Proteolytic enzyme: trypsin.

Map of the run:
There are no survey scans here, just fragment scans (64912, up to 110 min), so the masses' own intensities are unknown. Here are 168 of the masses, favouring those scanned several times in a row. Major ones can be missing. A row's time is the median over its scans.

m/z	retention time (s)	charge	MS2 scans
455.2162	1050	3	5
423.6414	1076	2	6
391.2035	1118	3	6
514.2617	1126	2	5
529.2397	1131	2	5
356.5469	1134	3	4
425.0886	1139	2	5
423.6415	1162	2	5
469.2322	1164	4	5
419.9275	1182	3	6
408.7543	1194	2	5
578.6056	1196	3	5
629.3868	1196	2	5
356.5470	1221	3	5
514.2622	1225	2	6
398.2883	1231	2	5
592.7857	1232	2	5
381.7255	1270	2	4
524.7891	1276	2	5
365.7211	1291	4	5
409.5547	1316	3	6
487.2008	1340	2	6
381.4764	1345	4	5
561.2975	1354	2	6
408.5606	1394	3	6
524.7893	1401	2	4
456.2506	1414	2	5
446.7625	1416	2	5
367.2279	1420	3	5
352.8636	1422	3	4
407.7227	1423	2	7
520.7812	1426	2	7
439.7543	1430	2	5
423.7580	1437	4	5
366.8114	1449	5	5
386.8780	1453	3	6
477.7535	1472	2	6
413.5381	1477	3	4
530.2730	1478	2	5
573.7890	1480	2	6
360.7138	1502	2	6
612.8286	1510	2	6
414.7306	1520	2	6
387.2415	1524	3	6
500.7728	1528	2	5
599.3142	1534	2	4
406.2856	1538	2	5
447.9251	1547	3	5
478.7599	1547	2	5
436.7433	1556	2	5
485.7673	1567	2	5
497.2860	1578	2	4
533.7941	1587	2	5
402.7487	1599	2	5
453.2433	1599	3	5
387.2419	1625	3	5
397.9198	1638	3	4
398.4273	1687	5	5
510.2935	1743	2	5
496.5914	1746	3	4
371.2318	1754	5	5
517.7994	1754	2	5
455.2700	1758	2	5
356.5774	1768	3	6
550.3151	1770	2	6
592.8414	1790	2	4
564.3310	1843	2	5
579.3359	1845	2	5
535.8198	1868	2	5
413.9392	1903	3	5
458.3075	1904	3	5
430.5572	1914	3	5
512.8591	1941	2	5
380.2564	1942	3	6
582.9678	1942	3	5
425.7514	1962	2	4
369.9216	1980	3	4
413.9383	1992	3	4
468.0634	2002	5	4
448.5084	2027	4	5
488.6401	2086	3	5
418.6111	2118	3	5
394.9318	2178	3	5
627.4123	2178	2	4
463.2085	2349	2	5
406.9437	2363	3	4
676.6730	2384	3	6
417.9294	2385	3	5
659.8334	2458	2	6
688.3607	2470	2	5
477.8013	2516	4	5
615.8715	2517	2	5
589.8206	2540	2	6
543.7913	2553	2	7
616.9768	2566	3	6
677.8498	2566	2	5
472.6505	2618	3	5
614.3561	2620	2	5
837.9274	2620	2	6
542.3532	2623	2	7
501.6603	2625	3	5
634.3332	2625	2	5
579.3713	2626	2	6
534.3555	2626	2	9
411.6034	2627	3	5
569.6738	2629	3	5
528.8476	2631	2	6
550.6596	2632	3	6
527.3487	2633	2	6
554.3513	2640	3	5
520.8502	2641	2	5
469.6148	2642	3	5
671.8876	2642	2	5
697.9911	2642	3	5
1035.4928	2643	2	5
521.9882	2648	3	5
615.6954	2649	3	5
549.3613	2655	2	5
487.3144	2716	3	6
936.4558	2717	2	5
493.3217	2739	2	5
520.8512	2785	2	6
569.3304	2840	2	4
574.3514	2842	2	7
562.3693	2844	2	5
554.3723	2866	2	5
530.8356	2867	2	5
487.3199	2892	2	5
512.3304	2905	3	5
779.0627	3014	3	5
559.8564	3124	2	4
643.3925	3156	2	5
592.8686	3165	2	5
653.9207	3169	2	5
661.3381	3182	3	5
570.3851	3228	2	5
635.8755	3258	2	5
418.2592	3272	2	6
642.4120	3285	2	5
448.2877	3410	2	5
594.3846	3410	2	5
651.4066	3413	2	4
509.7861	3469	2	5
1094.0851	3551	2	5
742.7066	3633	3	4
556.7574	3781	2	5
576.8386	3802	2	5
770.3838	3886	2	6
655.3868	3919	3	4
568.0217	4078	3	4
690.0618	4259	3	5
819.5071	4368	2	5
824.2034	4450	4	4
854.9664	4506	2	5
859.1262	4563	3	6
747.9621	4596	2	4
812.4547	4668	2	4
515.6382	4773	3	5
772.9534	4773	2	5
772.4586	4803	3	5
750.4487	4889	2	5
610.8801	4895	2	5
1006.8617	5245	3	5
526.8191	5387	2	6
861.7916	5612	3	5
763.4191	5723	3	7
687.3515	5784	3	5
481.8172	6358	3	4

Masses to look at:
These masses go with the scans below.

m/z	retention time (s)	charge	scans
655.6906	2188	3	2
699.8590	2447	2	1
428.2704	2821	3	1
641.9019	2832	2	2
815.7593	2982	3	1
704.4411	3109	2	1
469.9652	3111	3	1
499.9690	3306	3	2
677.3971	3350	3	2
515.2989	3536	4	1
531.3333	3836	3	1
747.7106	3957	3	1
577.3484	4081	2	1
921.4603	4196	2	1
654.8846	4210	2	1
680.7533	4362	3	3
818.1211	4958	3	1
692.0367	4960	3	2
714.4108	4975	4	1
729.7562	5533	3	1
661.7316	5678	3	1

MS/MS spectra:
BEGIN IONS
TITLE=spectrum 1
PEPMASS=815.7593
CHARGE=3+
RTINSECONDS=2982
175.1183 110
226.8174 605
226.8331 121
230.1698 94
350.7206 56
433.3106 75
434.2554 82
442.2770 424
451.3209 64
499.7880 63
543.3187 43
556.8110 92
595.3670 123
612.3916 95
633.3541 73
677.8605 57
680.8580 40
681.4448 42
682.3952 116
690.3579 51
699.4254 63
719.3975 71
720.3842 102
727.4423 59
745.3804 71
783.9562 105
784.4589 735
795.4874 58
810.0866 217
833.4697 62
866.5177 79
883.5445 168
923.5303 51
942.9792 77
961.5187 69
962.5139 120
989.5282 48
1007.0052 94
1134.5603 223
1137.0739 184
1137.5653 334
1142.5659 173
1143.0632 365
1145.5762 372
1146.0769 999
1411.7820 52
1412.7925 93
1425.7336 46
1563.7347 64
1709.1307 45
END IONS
ID: [TMTpro]-Q[Deamidated]QASLEEQNNDALSPAIRR (75%) / [TMTpro]-QQ[Deamidated]ASLEEQNNDALSPAIRR (20%)
The site of the modification is ambiguous.
Peak labels, taking the likeliest candidate:
175.1183,y1
434.2554,b1
442.2770,y8^2
499.7880,y9^2
556.8110,y10^2
595.3670,y5-NH3
612.3916,y5
633.3541,b3
677.8605,y12^2
682.3952,y6-NH3
699.4254,y6
720.3842,b4
795.4874,y7-NH3
810.0866,parent-NH3^3
833.4697,b5
866.5177,y8-NH3
883.5445,y8
962.5139,b6

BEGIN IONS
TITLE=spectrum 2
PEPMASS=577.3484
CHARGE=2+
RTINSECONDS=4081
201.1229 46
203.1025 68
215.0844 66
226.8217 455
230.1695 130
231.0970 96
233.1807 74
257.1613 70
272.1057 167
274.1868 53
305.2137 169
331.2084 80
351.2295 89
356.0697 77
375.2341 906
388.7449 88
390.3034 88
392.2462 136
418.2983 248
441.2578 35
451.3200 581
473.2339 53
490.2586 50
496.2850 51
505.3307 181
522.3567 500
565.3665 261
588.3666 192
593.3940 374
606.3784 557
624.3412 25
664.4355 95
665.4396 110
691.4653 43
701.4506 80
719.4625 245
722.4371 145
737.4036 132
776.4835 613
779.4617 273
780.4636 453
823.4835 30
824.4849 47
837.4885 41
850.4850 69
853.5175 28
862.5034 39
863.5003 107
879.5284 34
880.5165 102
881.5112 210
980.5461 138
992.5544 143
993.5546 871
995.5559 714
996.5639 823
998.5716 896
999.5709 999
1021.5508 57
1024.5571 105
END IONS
ID: [TMTpro]-LFVDTVR (95%)
Peak labels:
257.1613,y2-NH3
274.1868,y2
305.2137,tag ion
375.2341,y3
390.3034,a1
418.2983,b1
473.2339,y4-NH3
490.2586,y4
565.3665,b2
664.4355,b3
779.4617,b4
862.5034,b5-H2O
880.5165,b5

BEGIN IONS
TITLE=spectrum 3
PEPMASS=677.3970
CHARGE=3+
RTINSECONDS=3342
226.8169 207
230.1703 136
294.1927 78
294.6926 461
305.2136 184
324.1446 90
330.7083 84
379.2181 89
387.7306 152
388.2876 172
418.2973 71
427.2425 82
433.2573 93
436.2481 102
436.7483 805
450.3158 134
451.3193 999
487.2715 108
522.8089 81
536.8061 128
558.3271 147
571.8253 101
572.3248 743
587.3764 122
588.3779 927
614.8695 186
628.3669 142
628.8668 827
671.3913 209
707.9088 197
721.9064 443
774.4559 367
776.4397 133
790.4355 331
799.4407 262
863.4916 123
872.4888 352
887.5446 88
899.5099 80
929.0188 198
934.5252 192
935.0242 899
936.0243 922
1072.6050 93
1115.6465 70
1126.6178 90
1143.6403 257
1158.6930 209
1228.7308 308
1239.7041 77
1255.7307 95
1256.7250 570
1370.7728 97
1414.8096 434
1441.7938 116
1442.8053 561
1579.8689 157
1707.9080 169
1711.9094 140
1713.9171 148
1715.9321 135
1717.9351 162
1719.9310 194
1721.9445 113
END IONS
ID: [TMTpro]-AQRPDTVALWHK[TMTpro] (99%)
Peak labels:
294.6926,y2^2
305.2136,tag ion
324.1446,WH internal
330.7083,b3^2
379.2181,y3-NH3^2
387.7306,y3^2
436.7483,b5^2
451.3193,y1
487.2715,b6^2
536.8061,b7^2
572.3248,b8^2
588.3779,y2
628.8668,b9^2
671.3913,parent-H2O^3
721.9064,b10^2
774.4559,y3
790.4355,b11^2
872.4888,b5
887.5446,y4
1072.6050,b7
1115.6465,a8
1126.6178,b8-NH3
1143.6403,b8
1158.6930,y7
1228.7308,a9
1239.7041,b9-NH3
1256.7250,b9
1370.7728,y9
1414.8096,a10
1442.8053,b10
1579.8689,b11

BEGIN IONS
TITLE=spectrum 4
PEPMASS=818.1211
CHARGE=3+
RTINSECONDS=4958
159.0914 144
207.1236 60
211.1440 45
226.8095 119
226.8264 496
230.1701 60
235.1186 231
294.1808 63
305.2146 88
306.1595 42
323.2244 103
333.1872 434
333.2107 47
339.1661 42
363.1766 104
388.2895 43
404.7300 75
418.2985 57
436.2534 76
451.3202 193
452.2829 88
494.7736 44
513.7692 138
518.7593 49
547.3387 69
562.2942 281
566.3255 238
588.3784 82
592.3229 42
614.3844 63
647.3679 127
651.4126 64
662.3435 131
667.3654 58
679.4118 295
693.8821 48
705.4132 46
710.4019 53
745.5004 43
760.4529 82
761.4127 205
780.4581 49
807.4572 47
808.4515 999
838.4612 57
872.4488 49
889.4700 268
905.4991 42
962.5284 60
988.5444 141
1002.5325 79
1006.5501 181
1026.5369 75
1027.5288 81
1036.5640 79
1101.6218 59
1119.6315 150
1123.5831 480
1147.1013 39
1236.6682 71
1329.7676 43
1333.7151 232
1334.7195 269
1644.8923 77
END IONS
ID: [TMTpro]-FNLEPTLPLPHQVITDGTR (99%)
Peak labels:
207.1236,PH-CO internal
211.1440,LP internal
235.1186,PH internal
305.2146,tag ion
333.1872,y3
363.1766,PHQ internal
452.2829,b1
513.7692,y9^2
562.2942,y10^2
566.3255,b2
651.4126,a3
662.3435,y6
667.3654,y12^2
679.4118,b3
761.4127,y7
780.4581,a4
808.4515,b4
872.4488,y8-NH3
889.4700,y8
905.4991,b5
988.5444,b6-H2O
1006.5501,b6
1026.5369,y9
1101.6218,b7-H2O
1119.6315,b7
1123.5831,y10
1236.6682,y11
1329.7676,b9
1333.7151,y12
1334.7195,y12 M+1
1644.8923,y15

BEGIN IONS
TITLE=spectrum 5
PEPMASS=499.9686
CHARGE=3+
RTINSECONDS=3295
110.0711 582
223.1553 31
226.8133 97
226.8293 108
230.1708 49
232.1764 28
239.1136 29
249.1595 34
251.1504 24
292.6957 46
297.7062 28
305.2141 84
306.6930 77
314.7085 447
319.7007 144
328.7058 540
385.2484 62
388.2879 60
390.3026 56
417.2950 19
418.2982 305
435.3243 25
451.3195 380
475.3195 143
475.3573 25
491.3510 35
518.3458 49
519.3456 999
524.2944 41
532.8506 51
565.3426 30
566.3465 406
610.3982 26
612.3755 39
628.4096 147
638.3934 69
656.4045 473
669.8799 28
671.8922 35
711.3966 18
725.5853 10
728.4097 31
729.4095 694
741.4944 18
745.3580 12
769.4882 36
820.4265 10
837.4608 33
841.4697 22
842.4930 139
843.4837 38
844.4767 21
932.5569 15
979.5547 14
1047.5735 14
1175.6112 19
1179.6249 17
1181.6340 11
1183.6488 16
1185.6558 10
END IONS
ID: [TMTpro]-LTHIYDK[TMTpro] (99%)
Peak labels:
110.0711,immonium H
223.1553,HI-CO internal
239.1136,TH internal
251.1504,HI internal
305.2141,tag ion
319.7007,b3-H2O^2
328.7058,b3^2
385.2484,b4^2
390.3026,a1
418.2982,b1
451.3195,y1
491.3510,a2
519.3456,b2
524.2944,b6^2
566.3465,y2
628.4096,a3
638.3934,b3-H2O
656.4045,b3
711.3966,y3-H2O
729.4095,y3
741.4944,a4
769.4882,b4
842.4930,y4
932.5569,b5
979.5547,y5
1047.5735,b6

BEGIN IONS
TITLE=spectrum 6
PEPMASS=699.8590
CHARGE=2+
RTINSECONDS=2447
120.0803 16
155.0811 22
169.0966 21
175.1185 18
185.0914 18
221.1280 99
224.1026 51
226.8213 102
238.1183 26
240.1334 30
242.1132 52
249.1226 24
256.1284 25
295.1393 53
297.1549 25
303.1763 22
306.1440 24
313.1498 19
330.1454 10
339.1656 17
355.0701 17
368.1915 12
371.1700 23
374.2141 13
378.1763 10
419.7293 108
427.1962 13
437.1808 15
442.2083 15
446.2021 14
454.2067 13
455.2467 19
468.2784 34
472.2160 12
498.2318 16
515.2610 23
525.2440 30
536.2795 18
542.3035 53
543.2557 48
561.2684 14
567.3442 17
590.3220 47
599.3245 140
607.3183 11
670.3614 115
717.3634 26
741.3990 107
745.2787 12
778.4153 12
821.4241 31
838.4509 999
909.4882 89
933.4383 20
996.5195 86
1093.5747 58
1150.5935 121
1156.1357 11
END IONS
ID: TFGPSAPAAGPAAAGR (99%)
Peak labels:
120.0803,immonium F
155.0811,GP internal
169.0966,AP internal
175.1185,y1
185.0914,PS internal
221.1280,a2
224.1026,GPS-H2O internal
238.1183,PSA-H2O internal
240.1334,APA internal
242.1132,GPS internal
249.1226,b2
256.1284,PSA internal
297.1549,PAAG internal
303.1763,y3
306.1440,b3
313.1498,GPSA internal
368.1915,PAAAG internal
374.2141,y4
419.7293,y10^2
455.2467,y11^2
472.2160,b5-H2O
542.3035,y6
543.2557,b6-H2O
561.2684,b6
599.3245,y7
670.3614,y8
741.3990,y9
821.4241,y10-NH3
838.4509,y10
909.4882,y11
996.5195,y12
1093.5747,y13
1150.5935,y14

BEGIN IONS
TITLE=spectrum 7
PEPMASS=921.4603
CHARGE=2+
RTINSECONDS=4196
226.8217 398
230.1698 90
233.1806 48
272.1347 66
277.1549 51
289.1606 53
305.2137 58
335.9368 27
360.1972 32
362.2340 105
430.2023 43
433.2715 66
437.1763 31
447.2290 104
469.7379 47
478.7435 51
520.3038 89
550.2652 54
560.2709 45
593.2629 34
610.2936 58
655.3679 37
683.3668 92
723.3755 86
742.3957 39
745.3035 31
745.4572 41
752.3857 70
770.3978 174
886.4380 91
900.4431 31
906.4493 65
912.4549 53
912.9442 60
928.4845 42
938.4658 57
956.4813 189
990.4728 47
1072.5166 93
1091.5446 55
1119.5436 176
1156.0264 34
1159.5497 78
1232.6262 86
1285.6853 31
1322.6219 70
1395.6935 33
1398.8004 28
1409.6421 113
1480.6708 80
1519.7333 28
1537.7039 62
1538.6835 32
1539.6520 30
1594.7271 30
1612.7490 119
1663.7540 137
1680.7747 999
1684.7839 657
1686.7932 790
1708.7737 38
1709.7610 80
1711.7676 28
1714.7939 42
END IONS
ID: [TMTpro]-GASYSWYLYSANR (99%)
Peak labels:
272.1347,y2-NH3
289.1606,y2
305.2137,tag ion
360.1972,y3
362.2340,b1
430.2023,y4-NH3
433.2715,b2
447.2290,y4
520.3038,b3
550.2652,SWYL internal
593.2629,y5-NH3
610.2936,y5
655.3679,a4
683.3668,b4
723.3755,y6
752.3857,b5-H2O
770.3978,b5
886.4380,y7
912.4549,parent-H2O^2
912.9442,parent-NH3^2
928.4845,a6
938.4658,b6-H2O
956.4813,b6
1072.5166,y8
1091.5446,a7
1119.5436,b7
1159.5497,y9
1232.6262,b8
1322.6219,y10
1395.6935,b9
1409.6421,y11
1480.6708,y12

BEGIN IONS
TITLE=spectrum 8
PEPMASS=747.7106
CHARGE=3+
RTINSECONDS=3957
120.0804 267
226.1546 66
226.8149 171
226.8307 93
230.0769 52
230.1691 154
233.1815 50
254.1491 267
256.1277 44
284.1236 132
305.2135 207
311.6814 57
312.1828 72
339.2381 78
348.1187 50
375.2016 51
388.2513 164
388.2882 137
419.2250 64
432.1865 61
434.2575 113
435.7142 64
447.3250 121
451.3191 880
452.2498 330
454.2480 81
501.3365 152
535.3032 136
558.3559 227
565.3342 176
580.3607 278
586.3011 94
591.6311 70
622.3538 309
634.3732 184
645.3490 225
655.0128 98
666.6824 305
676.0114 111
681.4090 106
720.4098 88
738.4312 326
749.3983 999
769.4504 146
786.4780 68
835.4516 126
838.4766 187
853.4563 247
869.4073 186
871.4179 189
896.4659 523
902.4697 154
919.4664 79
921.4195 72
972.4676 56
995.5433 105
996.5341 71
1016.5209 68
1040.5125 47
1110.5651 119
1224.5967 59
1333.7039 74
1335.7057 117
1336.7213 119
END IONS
ID: [TMTpro]-ETVDFVDNYDGTEK[TMTpro] as its M+1 isotope (98%)
Peak labels:
120.0804,immonium F
230.0769,DN internal
305.2135,tag ion
434.2575,b1
451.3191,y1
535.3032,b2
580.3607,y2
634.3732,b3
681.4090,y3
738.4312,y4
749.3983,b4
835.4516,y5-H2O
853.4563,y5
896.4659,b5
995.5433,b6
1016.5209,y6
1110.5651,b7
1224.5967,b8

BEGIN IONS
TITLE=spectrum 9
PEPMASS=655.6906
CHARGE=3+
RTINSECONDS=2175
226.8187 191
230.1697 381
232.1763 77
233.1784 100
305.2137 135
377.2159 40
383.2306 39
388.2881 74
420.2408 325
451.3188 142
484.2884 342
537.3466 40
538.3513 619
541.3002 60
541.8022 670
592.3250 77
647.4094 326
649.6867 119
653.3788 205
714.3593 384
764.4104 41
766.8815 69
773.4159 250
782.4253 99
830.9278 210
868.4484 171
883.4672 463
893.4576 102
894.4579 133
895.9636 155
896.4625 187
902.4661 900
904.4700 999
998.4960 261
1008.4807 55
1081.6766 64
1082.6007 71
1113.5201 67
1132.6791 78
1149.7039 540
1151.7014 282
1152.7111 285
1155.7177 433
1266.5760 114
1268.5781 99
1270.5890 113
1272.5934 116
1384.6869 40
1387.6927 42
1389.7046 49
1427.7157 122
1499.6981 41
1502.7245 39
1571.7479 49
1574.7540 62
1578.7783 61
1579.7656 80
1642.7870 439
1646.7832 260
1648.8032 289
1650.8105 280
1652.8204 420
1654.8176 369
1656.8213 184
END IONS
ID: [TMTpro]-DK[TMTpro]DDTEDSK[TMTpro] (99%)
Peak labels:
305.2137,tag ion
420.2408,b1
451.3188,y1
484.2884,b3^2
538.3513,y2
541.8022,b4^2
592.3250,b5^2
649.6867,parent-H2O^3
653.3788,y3
714.3593,b7^2
764.4104,y4-H2O
773.4159,y8^2
782.4253,y4
883.4672,y5
998.4960,y6
1082.6007,b4
1113.5201,y7
1427.7157,b7

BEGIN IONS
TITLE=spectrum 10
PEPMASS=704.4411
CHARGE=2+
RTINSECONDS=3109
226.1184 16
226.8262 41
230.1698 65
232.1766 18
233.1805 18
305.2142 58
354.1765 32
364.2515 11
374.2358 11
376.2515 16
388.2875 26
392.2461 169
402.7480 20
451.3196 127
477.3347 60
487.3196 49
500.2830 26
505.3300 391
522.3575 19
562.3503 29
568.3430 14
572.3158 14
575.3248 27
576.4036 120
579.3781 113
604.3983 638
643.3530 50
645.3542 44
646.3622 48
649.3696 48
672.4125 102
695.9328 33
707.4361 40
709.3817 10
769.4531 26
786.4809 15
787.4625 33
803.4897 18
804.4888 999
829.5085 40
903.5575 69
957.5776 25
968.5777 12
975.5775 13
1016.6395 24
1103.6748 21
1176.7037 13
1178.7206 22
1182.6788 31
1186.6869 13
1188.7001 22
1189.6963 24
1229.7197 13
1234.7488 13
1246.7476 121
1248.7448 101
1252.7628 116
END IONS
ID: [TMTpro]-SLVPQQK[TMTpro] (99%)
Peak labels:
226.1184,PQ internal
305.2142,tag ion
354.1765,PQQ internal
364.2515,a1
392.2461,b1
402.7480,y4^2
451.3196,y1
477.3347,a2
487.3196,b2-H2O
505.3300,b2
562.3503,y2-NH3
576.4036,a3
579.3781,y2
604.3983,b3
695.9328,parent-NH3^2
707.4361,y3
786.4809,y4-H2O
787.4625,y4-NH3
804.4888,y4
829.5085,b5
903.5575,y5
1016.6395,y6

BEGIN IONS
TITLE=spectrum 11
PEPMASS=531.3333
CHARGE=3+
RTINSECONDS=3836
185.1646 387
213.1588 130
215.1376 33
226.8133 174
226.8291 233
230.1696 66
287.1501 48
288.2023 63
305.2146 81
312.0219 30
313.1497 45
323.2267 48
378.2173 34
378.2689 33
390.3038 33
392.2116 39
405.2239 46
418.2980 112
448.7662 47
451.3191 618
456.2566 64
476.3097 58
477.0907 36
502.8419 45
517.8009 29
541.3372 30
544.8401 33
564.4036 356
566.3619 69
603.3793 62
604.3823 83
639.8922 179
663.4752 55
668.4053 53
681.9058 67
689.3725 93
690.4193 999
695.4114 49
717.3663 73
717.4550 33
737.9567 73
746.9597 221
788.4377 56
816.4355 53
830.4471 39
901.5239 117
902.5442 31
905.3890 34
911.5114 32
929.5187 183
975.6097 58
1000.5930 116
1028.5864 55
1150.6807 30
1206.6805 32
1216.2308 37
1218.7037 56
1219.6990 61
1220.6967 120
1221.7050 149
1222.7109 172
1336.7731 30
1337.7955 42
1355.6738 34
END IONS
ID: VLTFRPSQVLK[TMTpro] (99%)
Peak labels:
185.1646,a2
213.1588,b2
215.1376,LT internal
305.2146,tag ion
313.1497,PSQ internal
405.2239,TFR internal
451.3191,y1
456.2566,b8-H2O^2
564.4036,y2
566.3619,y7^2
639.8922,y8^2
663.4752,y3
681.9058,y9-NH3^2
690.4193,y9^2
737.9567,y10-H2O^2
746.9597,y10^2
901.5239,a8
911.5114,b8-H2O
929.5187,b8
975.6097,y6
1000.5930,a9
1028.5864,b9

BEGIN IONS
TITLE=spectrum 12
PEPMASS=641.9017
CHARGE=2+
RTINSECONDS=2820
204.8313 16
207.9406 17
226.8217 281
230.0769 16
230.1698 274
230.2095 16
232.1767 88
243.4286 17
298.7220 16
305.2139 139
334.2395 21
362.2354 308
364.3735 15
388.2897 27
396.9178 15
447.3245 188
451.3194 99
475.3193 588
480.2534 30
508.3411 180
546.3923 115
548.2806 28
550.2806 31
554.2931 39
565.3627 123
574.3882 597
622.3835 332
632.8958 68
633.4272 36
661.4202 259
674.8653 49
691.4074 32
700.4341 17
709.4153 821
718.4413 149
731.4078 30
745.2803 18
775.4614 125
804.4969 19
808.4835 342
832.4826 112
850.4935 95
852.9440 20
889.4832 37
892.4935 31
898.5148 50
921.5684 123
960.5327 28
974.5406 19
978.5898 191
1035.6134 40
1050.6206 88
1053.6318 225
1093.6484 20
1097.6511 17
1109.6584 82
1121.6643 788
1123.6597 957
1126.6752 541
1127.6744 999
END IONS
ID: [TMTpro]-GLVSGGGK[TMTpro] (99%)
Peak labels:
305.2139,tag ion
334.2395,a1
362.2354,b1
447.3245,a2
451.3194,y1
475.3193,b2
508.3411,y2
546.3923,a3
565.3627,y3
574.3882,b3
622.3835,y4
632.8958,parent-H2O^2
633.4272,a4
661.4202,b4
691.4074,y5-H2O
700.4341,b5-H2O
709.4153,y5
718.4413,b5
775.4614,b6
808.4835,y6
832.4826,b7
921.5684,y7

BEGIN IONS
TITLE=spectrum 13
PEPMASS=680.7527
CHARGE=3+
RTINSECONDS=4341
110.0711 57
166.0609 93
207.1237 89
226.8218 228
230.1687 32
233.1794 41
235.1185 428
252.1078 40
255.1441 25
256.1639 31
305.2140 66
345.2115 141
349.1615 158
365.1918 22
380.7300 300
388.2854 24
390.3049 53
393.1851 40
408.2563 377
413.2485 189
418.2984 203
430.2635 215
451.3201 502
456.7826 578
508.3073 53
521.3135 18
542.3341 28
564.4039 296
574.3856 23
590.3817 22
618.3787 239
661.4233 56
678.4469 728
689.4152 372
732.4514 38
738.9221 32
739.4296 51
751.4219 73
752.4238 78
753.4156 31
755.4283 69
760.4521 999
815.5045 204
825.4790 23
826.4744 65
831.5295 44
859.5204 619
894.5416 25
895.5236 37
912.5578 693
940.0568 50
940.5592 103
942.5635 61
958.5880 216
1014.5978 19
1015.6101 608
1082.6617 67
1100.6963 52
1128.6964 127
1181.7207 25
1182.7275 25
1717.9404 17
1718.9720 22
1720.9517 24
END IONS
ID: [TMTpro]-IAEAAVVGIPHNIK[TMTpro] (99%)
Peak labels:
110.0711,immonium H
207.1237,PH-CO internal
235.1185,PH internal
252.1078,HN internal
256.1639,VVG internal
305.2140,tag ion
349.1615,PHN internal
365.1918,HNI internal
390.3049,a1
408.2563,y4^2
418.2984,b1
451.3201,y1
456.7826,y5^2
564.4039,y2
590.3817,a3
618.3787,b3
661.4233,y3-NH3
678.4469,y3
689.4152,b4
738.9221,b12^2
739.4296,b12^2 M+1
760.4521,b5
815.5045,y4
831.5295,a6
859.5204,b6
895.5236,y5-NH3
912.5578,y5
958.5880,b7
1015.6101,b8
1082.6617,y7
1100.6963,a9
1128.6964,b9

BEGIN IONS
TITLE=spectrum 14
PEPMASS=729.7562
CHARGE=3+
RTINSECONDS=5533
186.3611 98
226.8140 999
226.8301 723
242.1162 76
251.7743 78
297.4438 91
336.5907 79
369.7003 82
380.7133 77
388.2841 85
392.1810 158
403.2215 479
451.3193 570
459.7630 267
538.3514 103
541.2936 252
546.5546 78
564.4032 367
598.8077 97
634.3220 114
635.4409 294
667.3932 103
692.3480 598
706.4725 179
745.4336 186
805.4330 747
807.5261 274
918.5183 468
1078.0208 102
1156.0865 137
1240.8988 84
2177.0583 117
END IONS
ID: [TMTpro]-GESNILYDALTAAIK[TMTpro] (99%)
Peak labels:
392.1810,LYD internal
451.3193,y1
564.4032,y2
635.4409,y3
692.3480,b4
706.4725,y4
805.4330,b5
807.5261,y5
918.5183,b6

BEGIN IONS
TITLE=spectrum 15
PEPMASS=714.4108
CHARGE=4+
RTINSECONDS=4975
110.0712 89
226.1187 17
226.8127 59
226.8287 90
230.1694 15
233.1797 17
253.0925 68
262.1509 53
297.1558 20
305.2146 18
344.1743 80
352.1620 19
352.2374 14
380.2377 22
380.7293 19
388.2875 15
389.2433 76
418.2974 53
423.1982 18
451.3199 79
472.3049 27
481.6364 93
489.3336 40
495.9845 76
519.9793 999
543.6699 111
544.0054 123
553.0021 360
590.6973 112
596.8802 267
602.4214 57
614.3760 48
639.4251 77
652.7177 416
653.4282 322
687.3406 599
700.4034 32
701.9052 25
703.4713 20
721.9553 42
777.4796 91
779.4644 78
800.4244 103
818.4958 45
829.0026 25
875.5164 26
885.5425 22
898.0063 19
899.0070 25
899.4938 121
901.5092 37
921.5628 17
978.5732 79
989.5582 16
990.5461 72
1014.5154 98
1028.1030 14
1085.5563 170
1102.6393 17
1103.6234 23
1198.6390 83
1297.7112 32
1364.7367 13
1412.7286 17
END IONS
ID: [TMTpro]-LGDK[TMTpro]LGIHDVIADVIPAQESR (99%)
Peak labels:
110.0712,immonium H
253.0925,HD internal
262.1509,y2
297.1558,PAQ internal
305.2146,tag ion
344.1743,y6^2
352.1620,HDV internal
418.2974,b1
423.1982,GIHD internal
481.6364,b8^3
519.9793,b9^3
553.0021,b10^3
590.6973,b11^3
596.8802,b6^2
614.3760,b12^3
652.7177,b13^3
653.4282,b7^2
687.3406,y6
721.9553,b8^2
779.4644,b9^2
800.4244,y7
829.0026,b10^2
885.5425,b11^2
899.4938,y8
978.5732,b13^2
1014.5154,y9
1028.1030,b14^2
1085.5563,y10
1198.6390,y11
1297.7112,y12
1412.7286,y13

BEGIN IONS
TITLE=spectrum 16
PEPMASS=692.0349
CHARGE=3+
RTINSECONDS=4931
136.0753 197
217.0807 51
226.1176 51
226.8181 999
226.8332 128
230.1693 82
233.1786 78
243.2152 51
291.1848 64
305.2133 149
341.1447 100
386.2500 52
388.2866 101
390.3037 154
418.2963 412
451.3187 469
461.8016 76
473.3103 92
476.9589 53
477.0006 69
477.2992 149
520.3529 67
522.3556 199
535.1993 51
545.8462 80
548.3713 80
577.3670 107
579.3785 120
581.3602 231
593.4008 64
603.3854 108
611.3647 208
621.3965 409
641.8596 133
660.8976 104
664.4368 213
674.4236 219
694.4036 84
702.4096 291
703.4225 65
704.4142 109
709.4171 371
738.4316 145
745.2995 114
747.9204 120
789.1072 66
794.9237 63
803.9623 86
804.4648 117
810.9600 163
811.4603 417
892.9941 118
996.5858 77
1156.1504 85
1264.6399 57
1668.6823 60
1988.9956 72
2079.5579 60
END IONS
ID: no confident match

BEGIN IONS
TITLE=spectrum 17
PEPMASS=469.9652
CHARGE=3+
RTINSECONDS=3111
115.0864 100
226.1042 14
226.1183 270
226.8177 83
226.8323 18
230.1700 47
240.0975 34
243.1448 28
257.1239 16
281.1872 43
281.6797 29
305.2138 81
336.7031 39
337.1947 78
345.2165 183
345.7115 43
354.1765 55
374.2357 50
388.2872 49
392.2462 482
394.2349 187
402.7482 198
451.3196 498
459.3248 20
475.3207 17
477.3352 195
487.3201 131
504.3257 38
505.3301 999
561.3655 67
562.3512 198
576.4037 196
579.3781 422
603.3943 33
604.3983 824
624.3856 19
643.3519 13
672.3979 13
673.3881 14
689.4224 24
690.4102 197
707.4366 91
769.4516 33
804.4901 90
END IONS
Same neutral mass as scan 10, in a different charge state and at about the same time. Recurring here: that scan's b1, b2, b3, y1, y2, y3, y4 and y4^2.
ID: [TMTpro]-SLVPQQK[TMTpro] (99%)
Peak labels:
226.1183,PQ internal
257.1239,QQ internal
281.6797,y2-NH3^2
305.2138,tag ion
345.7115,y3-NH3^2
354.1765,PQQ internal
392.2462,b1
394.2349,y4-NH3^2
402.7482,y4^2
451.3196,y1
477.3352,a2
487.3201,b2-H2O
505.3301,b2
561.3655,y2-H2O
562.3512,y2-NH3
576.4037,a3
579.3781,y2
604.3983,b3
689.4224,y3-H2O
690.4102,y3-NH3
707.4366,y3
804.4901,y4

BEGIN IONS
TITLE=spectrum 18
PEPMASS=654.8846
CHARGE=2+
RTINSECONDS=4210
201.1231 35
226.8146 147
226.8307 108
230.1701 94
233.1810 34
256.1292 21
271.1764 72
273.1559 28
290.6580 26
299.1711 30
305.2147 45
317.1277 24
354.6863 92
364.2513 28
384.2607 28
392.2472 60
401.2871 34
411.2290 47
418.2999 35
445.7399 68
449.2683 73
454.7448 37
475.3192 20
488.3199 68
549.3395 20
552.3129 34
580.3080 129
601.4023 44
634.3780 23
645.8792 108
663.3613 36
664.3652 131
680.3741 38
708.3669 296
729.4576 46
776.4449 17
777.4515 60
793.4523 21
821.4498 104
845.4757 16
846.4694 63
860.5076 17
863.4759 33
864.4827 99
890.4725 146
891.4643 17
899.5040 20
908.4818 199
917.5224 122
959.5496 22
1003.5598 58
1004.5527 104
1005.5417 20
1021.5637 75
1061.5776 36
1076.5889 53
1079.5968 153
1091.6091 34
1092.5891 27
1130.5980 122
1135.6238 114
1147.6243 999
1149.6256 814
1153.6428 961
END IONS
ID: [TMTpro]-SGMQLSLLR (99%)
Peak labels:
271.1764,y2-NH3
305.2147,tag ion
317.1277,GMQ internal
364.2513,a1
384.2607,y3-NH3
392.2472,b1
401.2871,y3
449.2683,b2
488.3199,y4
552.3129,a3
580.3080,b3
601.4023,y5
645.8792,parent-H2O^2
680.3741,a4
708.3669,b4
729.4576,y6
793.4523,a5
821.4498,b5
860.5076,y7
890.4725,b6-H2O
891.4643,b6-NH3
899.5040,y8-H2O
908.4818,b6
917.5224,y8
1003.5598,b7-H2O
1021.5637,b7

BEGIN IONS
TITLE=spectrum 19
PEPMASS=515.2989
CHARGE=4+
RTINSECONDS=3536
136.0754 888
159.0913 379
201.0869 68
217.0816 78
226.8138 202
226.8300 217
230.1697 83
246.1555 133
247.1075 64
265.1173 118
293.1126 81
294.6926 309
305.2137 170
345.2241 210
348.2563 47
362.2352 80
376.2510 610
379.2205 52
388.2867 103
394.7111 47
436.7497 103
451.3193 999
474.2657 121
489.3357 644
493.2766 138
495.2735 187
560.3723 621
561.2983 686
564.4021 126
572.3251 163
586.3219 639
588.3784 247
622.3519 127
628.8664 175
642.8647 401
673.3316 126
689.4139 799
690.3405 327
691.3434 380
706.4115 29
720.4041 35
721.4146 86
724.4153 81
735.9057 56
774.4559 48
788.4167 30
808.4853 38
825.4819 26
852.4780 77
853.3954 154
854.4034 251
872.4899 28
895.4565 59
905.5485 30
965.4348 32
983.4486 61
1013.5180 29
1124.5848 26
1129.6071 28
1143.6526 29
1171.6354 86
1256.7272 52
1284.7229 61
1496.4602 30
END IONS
Relative to scan 3, this peptide measures about 28.00 Da heavier. The peaks in common include scan 3's b5, b5^2, y1, y2, y2^2 and y3. Shifted by that mass, divided by the ion's charge: that scan's b8 to 1171.6354, b8^2 to 586.3219, b9 to 1284.7229, b9^2 to 642.8647, b10^2 to 735.9057.
ID: [TMTpro]-AQRPDT[Formyl]VALWHK[TMTpro] (85%)
Peak labels:
159.0913,immonium W
294.6926,y2^2
305.2137,tag ion
348.2563,a1
376.2510,b1
379.2205,y3-NH3^2
436.7497,b5^2
451.3193,y1
586.3219,b8^2
588.3784,y2
642.8647,b9^2
735.9057,b10^2
774.4559,y3
872.4899,b5
1171.6354,b8
1256.7272,a9
1284.7229,b9

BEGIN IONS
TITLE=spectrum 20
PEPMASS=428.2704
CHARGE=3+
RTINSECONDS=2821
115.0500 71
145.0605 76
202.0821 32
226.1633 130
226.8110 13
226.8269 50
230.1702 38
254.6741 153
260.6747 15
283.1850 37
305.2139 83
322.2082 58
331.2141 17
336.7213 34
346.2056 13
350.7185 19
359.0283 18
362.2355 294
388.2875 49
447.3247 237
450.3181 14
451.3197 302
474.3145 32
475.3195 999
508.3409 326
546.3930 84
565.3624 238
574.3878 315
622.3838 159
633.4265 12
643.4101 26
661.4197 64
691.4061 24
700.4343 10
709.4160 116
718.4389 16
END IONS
Same neutral mass as scan 12, at another charge and at about the same time. The peaks in common include scan 12's b3, b4, b5, y1, y2, y3, y4 and y5.
ID: [TMTpro]-GLVSGGGK[TMTpro] (99%)
Peak labels:
115.0500,GG internal
145.0605,SG internal
202.0821,SGG internal
226.1633,y1^2
254.6741,y2^2
283.1850,y3^2
305.2139,tag ion
346.2056,y5-H2O^2
362.2355,b1
447.3247,a2
451.3197,y1
475.3195,b2
508.3409,y2
546.3930,a3
565.3624,y3
574.3878,b3
622.3838,y4
633.4265,a4
643.4101,b4-H2O
661.4197,b4
691.4061,y5-H2O
700.4343,b5-H2O
709.4160,y5
718.4389,b5

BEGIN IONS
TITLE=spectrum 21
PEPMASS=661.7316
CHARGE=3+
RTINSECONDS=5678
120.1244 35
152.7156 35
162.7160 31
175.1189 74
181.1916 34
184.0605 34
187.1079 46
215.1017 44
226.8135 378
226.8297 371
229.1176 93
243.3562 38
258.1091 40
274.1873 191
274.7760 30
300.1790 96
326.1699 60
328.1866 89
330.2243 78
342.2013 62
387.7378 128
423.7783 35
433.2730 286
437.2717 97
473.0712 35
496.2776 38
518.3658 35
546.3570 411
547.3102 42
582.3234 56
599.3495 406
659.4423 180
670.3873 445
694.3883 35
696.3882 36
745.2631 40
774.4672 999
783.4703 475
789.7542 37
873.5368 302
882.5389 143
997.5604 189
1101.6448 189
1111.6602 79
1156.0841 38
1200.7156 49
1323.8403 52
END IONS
ID: [TMTpro]-QILDVLDVIAPVEVR (50%) / [TMTpro]-QILDVIDVIAPVEVR (50%)
Mass alone cannot separate the I and L versions.
Peak labels, taking the likeliest candidate:
175.1189,y1
187.1079,DV-CO internal
215.1017,DV internal
229.1176,LD internal
274.1873,y2
300.1790,y5^2
326.1699,PVE internal
328.1866,LDV internal
342.2013,ILD internal
433.2730,b1
518.3658,a2
546.3570,b2
547.3102,y10-NH3^2
582.3234,y5-NH3
599.3495,y5
659.4423,b3
670.3873,y6
774.4672,b4
783.4703,y7
873.5368,b5
882.5389,y8
997.5604,y9
1101.6448,b7
1200.7156,b8

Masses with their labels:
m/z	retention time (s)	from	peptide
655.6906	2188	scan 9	[TMTpro]-DK[TMTpro]DDTEDSK[TMTpro]
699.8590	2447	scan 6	TFGPSAPAAGPAAAGR
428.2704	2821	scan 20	[TMTpro]-GLVSGGGK[TMTpro]
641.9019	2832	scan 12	[TMTpro]-GLVSGGGK[TMTpro]
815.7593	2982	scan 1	[TMTpro]-Q[Deamidated]QASLEEQNNDALSPAIRR (site uncertain)
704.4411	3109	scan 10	[TMTpro]-SLVPQQK[TMTpro]
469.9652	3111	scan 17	[TMTpro]-SLVPQQK[TMTpro]
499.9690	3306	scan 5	[TMTpro]-LTHIYDK[TMTpro]
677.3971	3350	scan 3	[TMTpro]-AQRPDTVALWHK[TMTpro]
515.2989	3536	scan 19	[TMTpro]-AQRPDT[Formyl]VALWHK[TMTpro]
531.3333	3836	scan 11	VLTFRPSQVLK[TMTpro]
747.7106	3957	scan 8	[TMTpro]-ETVDFVDNYDGTEK[TMTpro] as its M+1 isotope
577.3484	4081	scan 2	[TMTpro]-LFVDTVR
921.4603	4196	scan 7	[TMTpro]-GASYSWYLYSANR
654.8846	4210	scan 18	[TMTpro]-SGMQLSLLR
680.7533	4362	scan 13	[TMTpro]-IAEAAVVGIPHNIK[TMTpro]
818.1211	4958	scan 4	[TMTpro]-FNLEPTLPLPHQVITDGTR
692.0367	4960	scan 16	unknown
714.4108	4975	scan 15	[TMTpro]-LGDK[TMTpro]LGIHDVIADVIPAQESR
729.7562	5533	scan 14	[TMTpro]-GESNILYDALTAAIK[TMTpro]
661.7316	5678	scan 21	[TMTpro]-QILDVLDVIAPVEVR (I or L uncertain)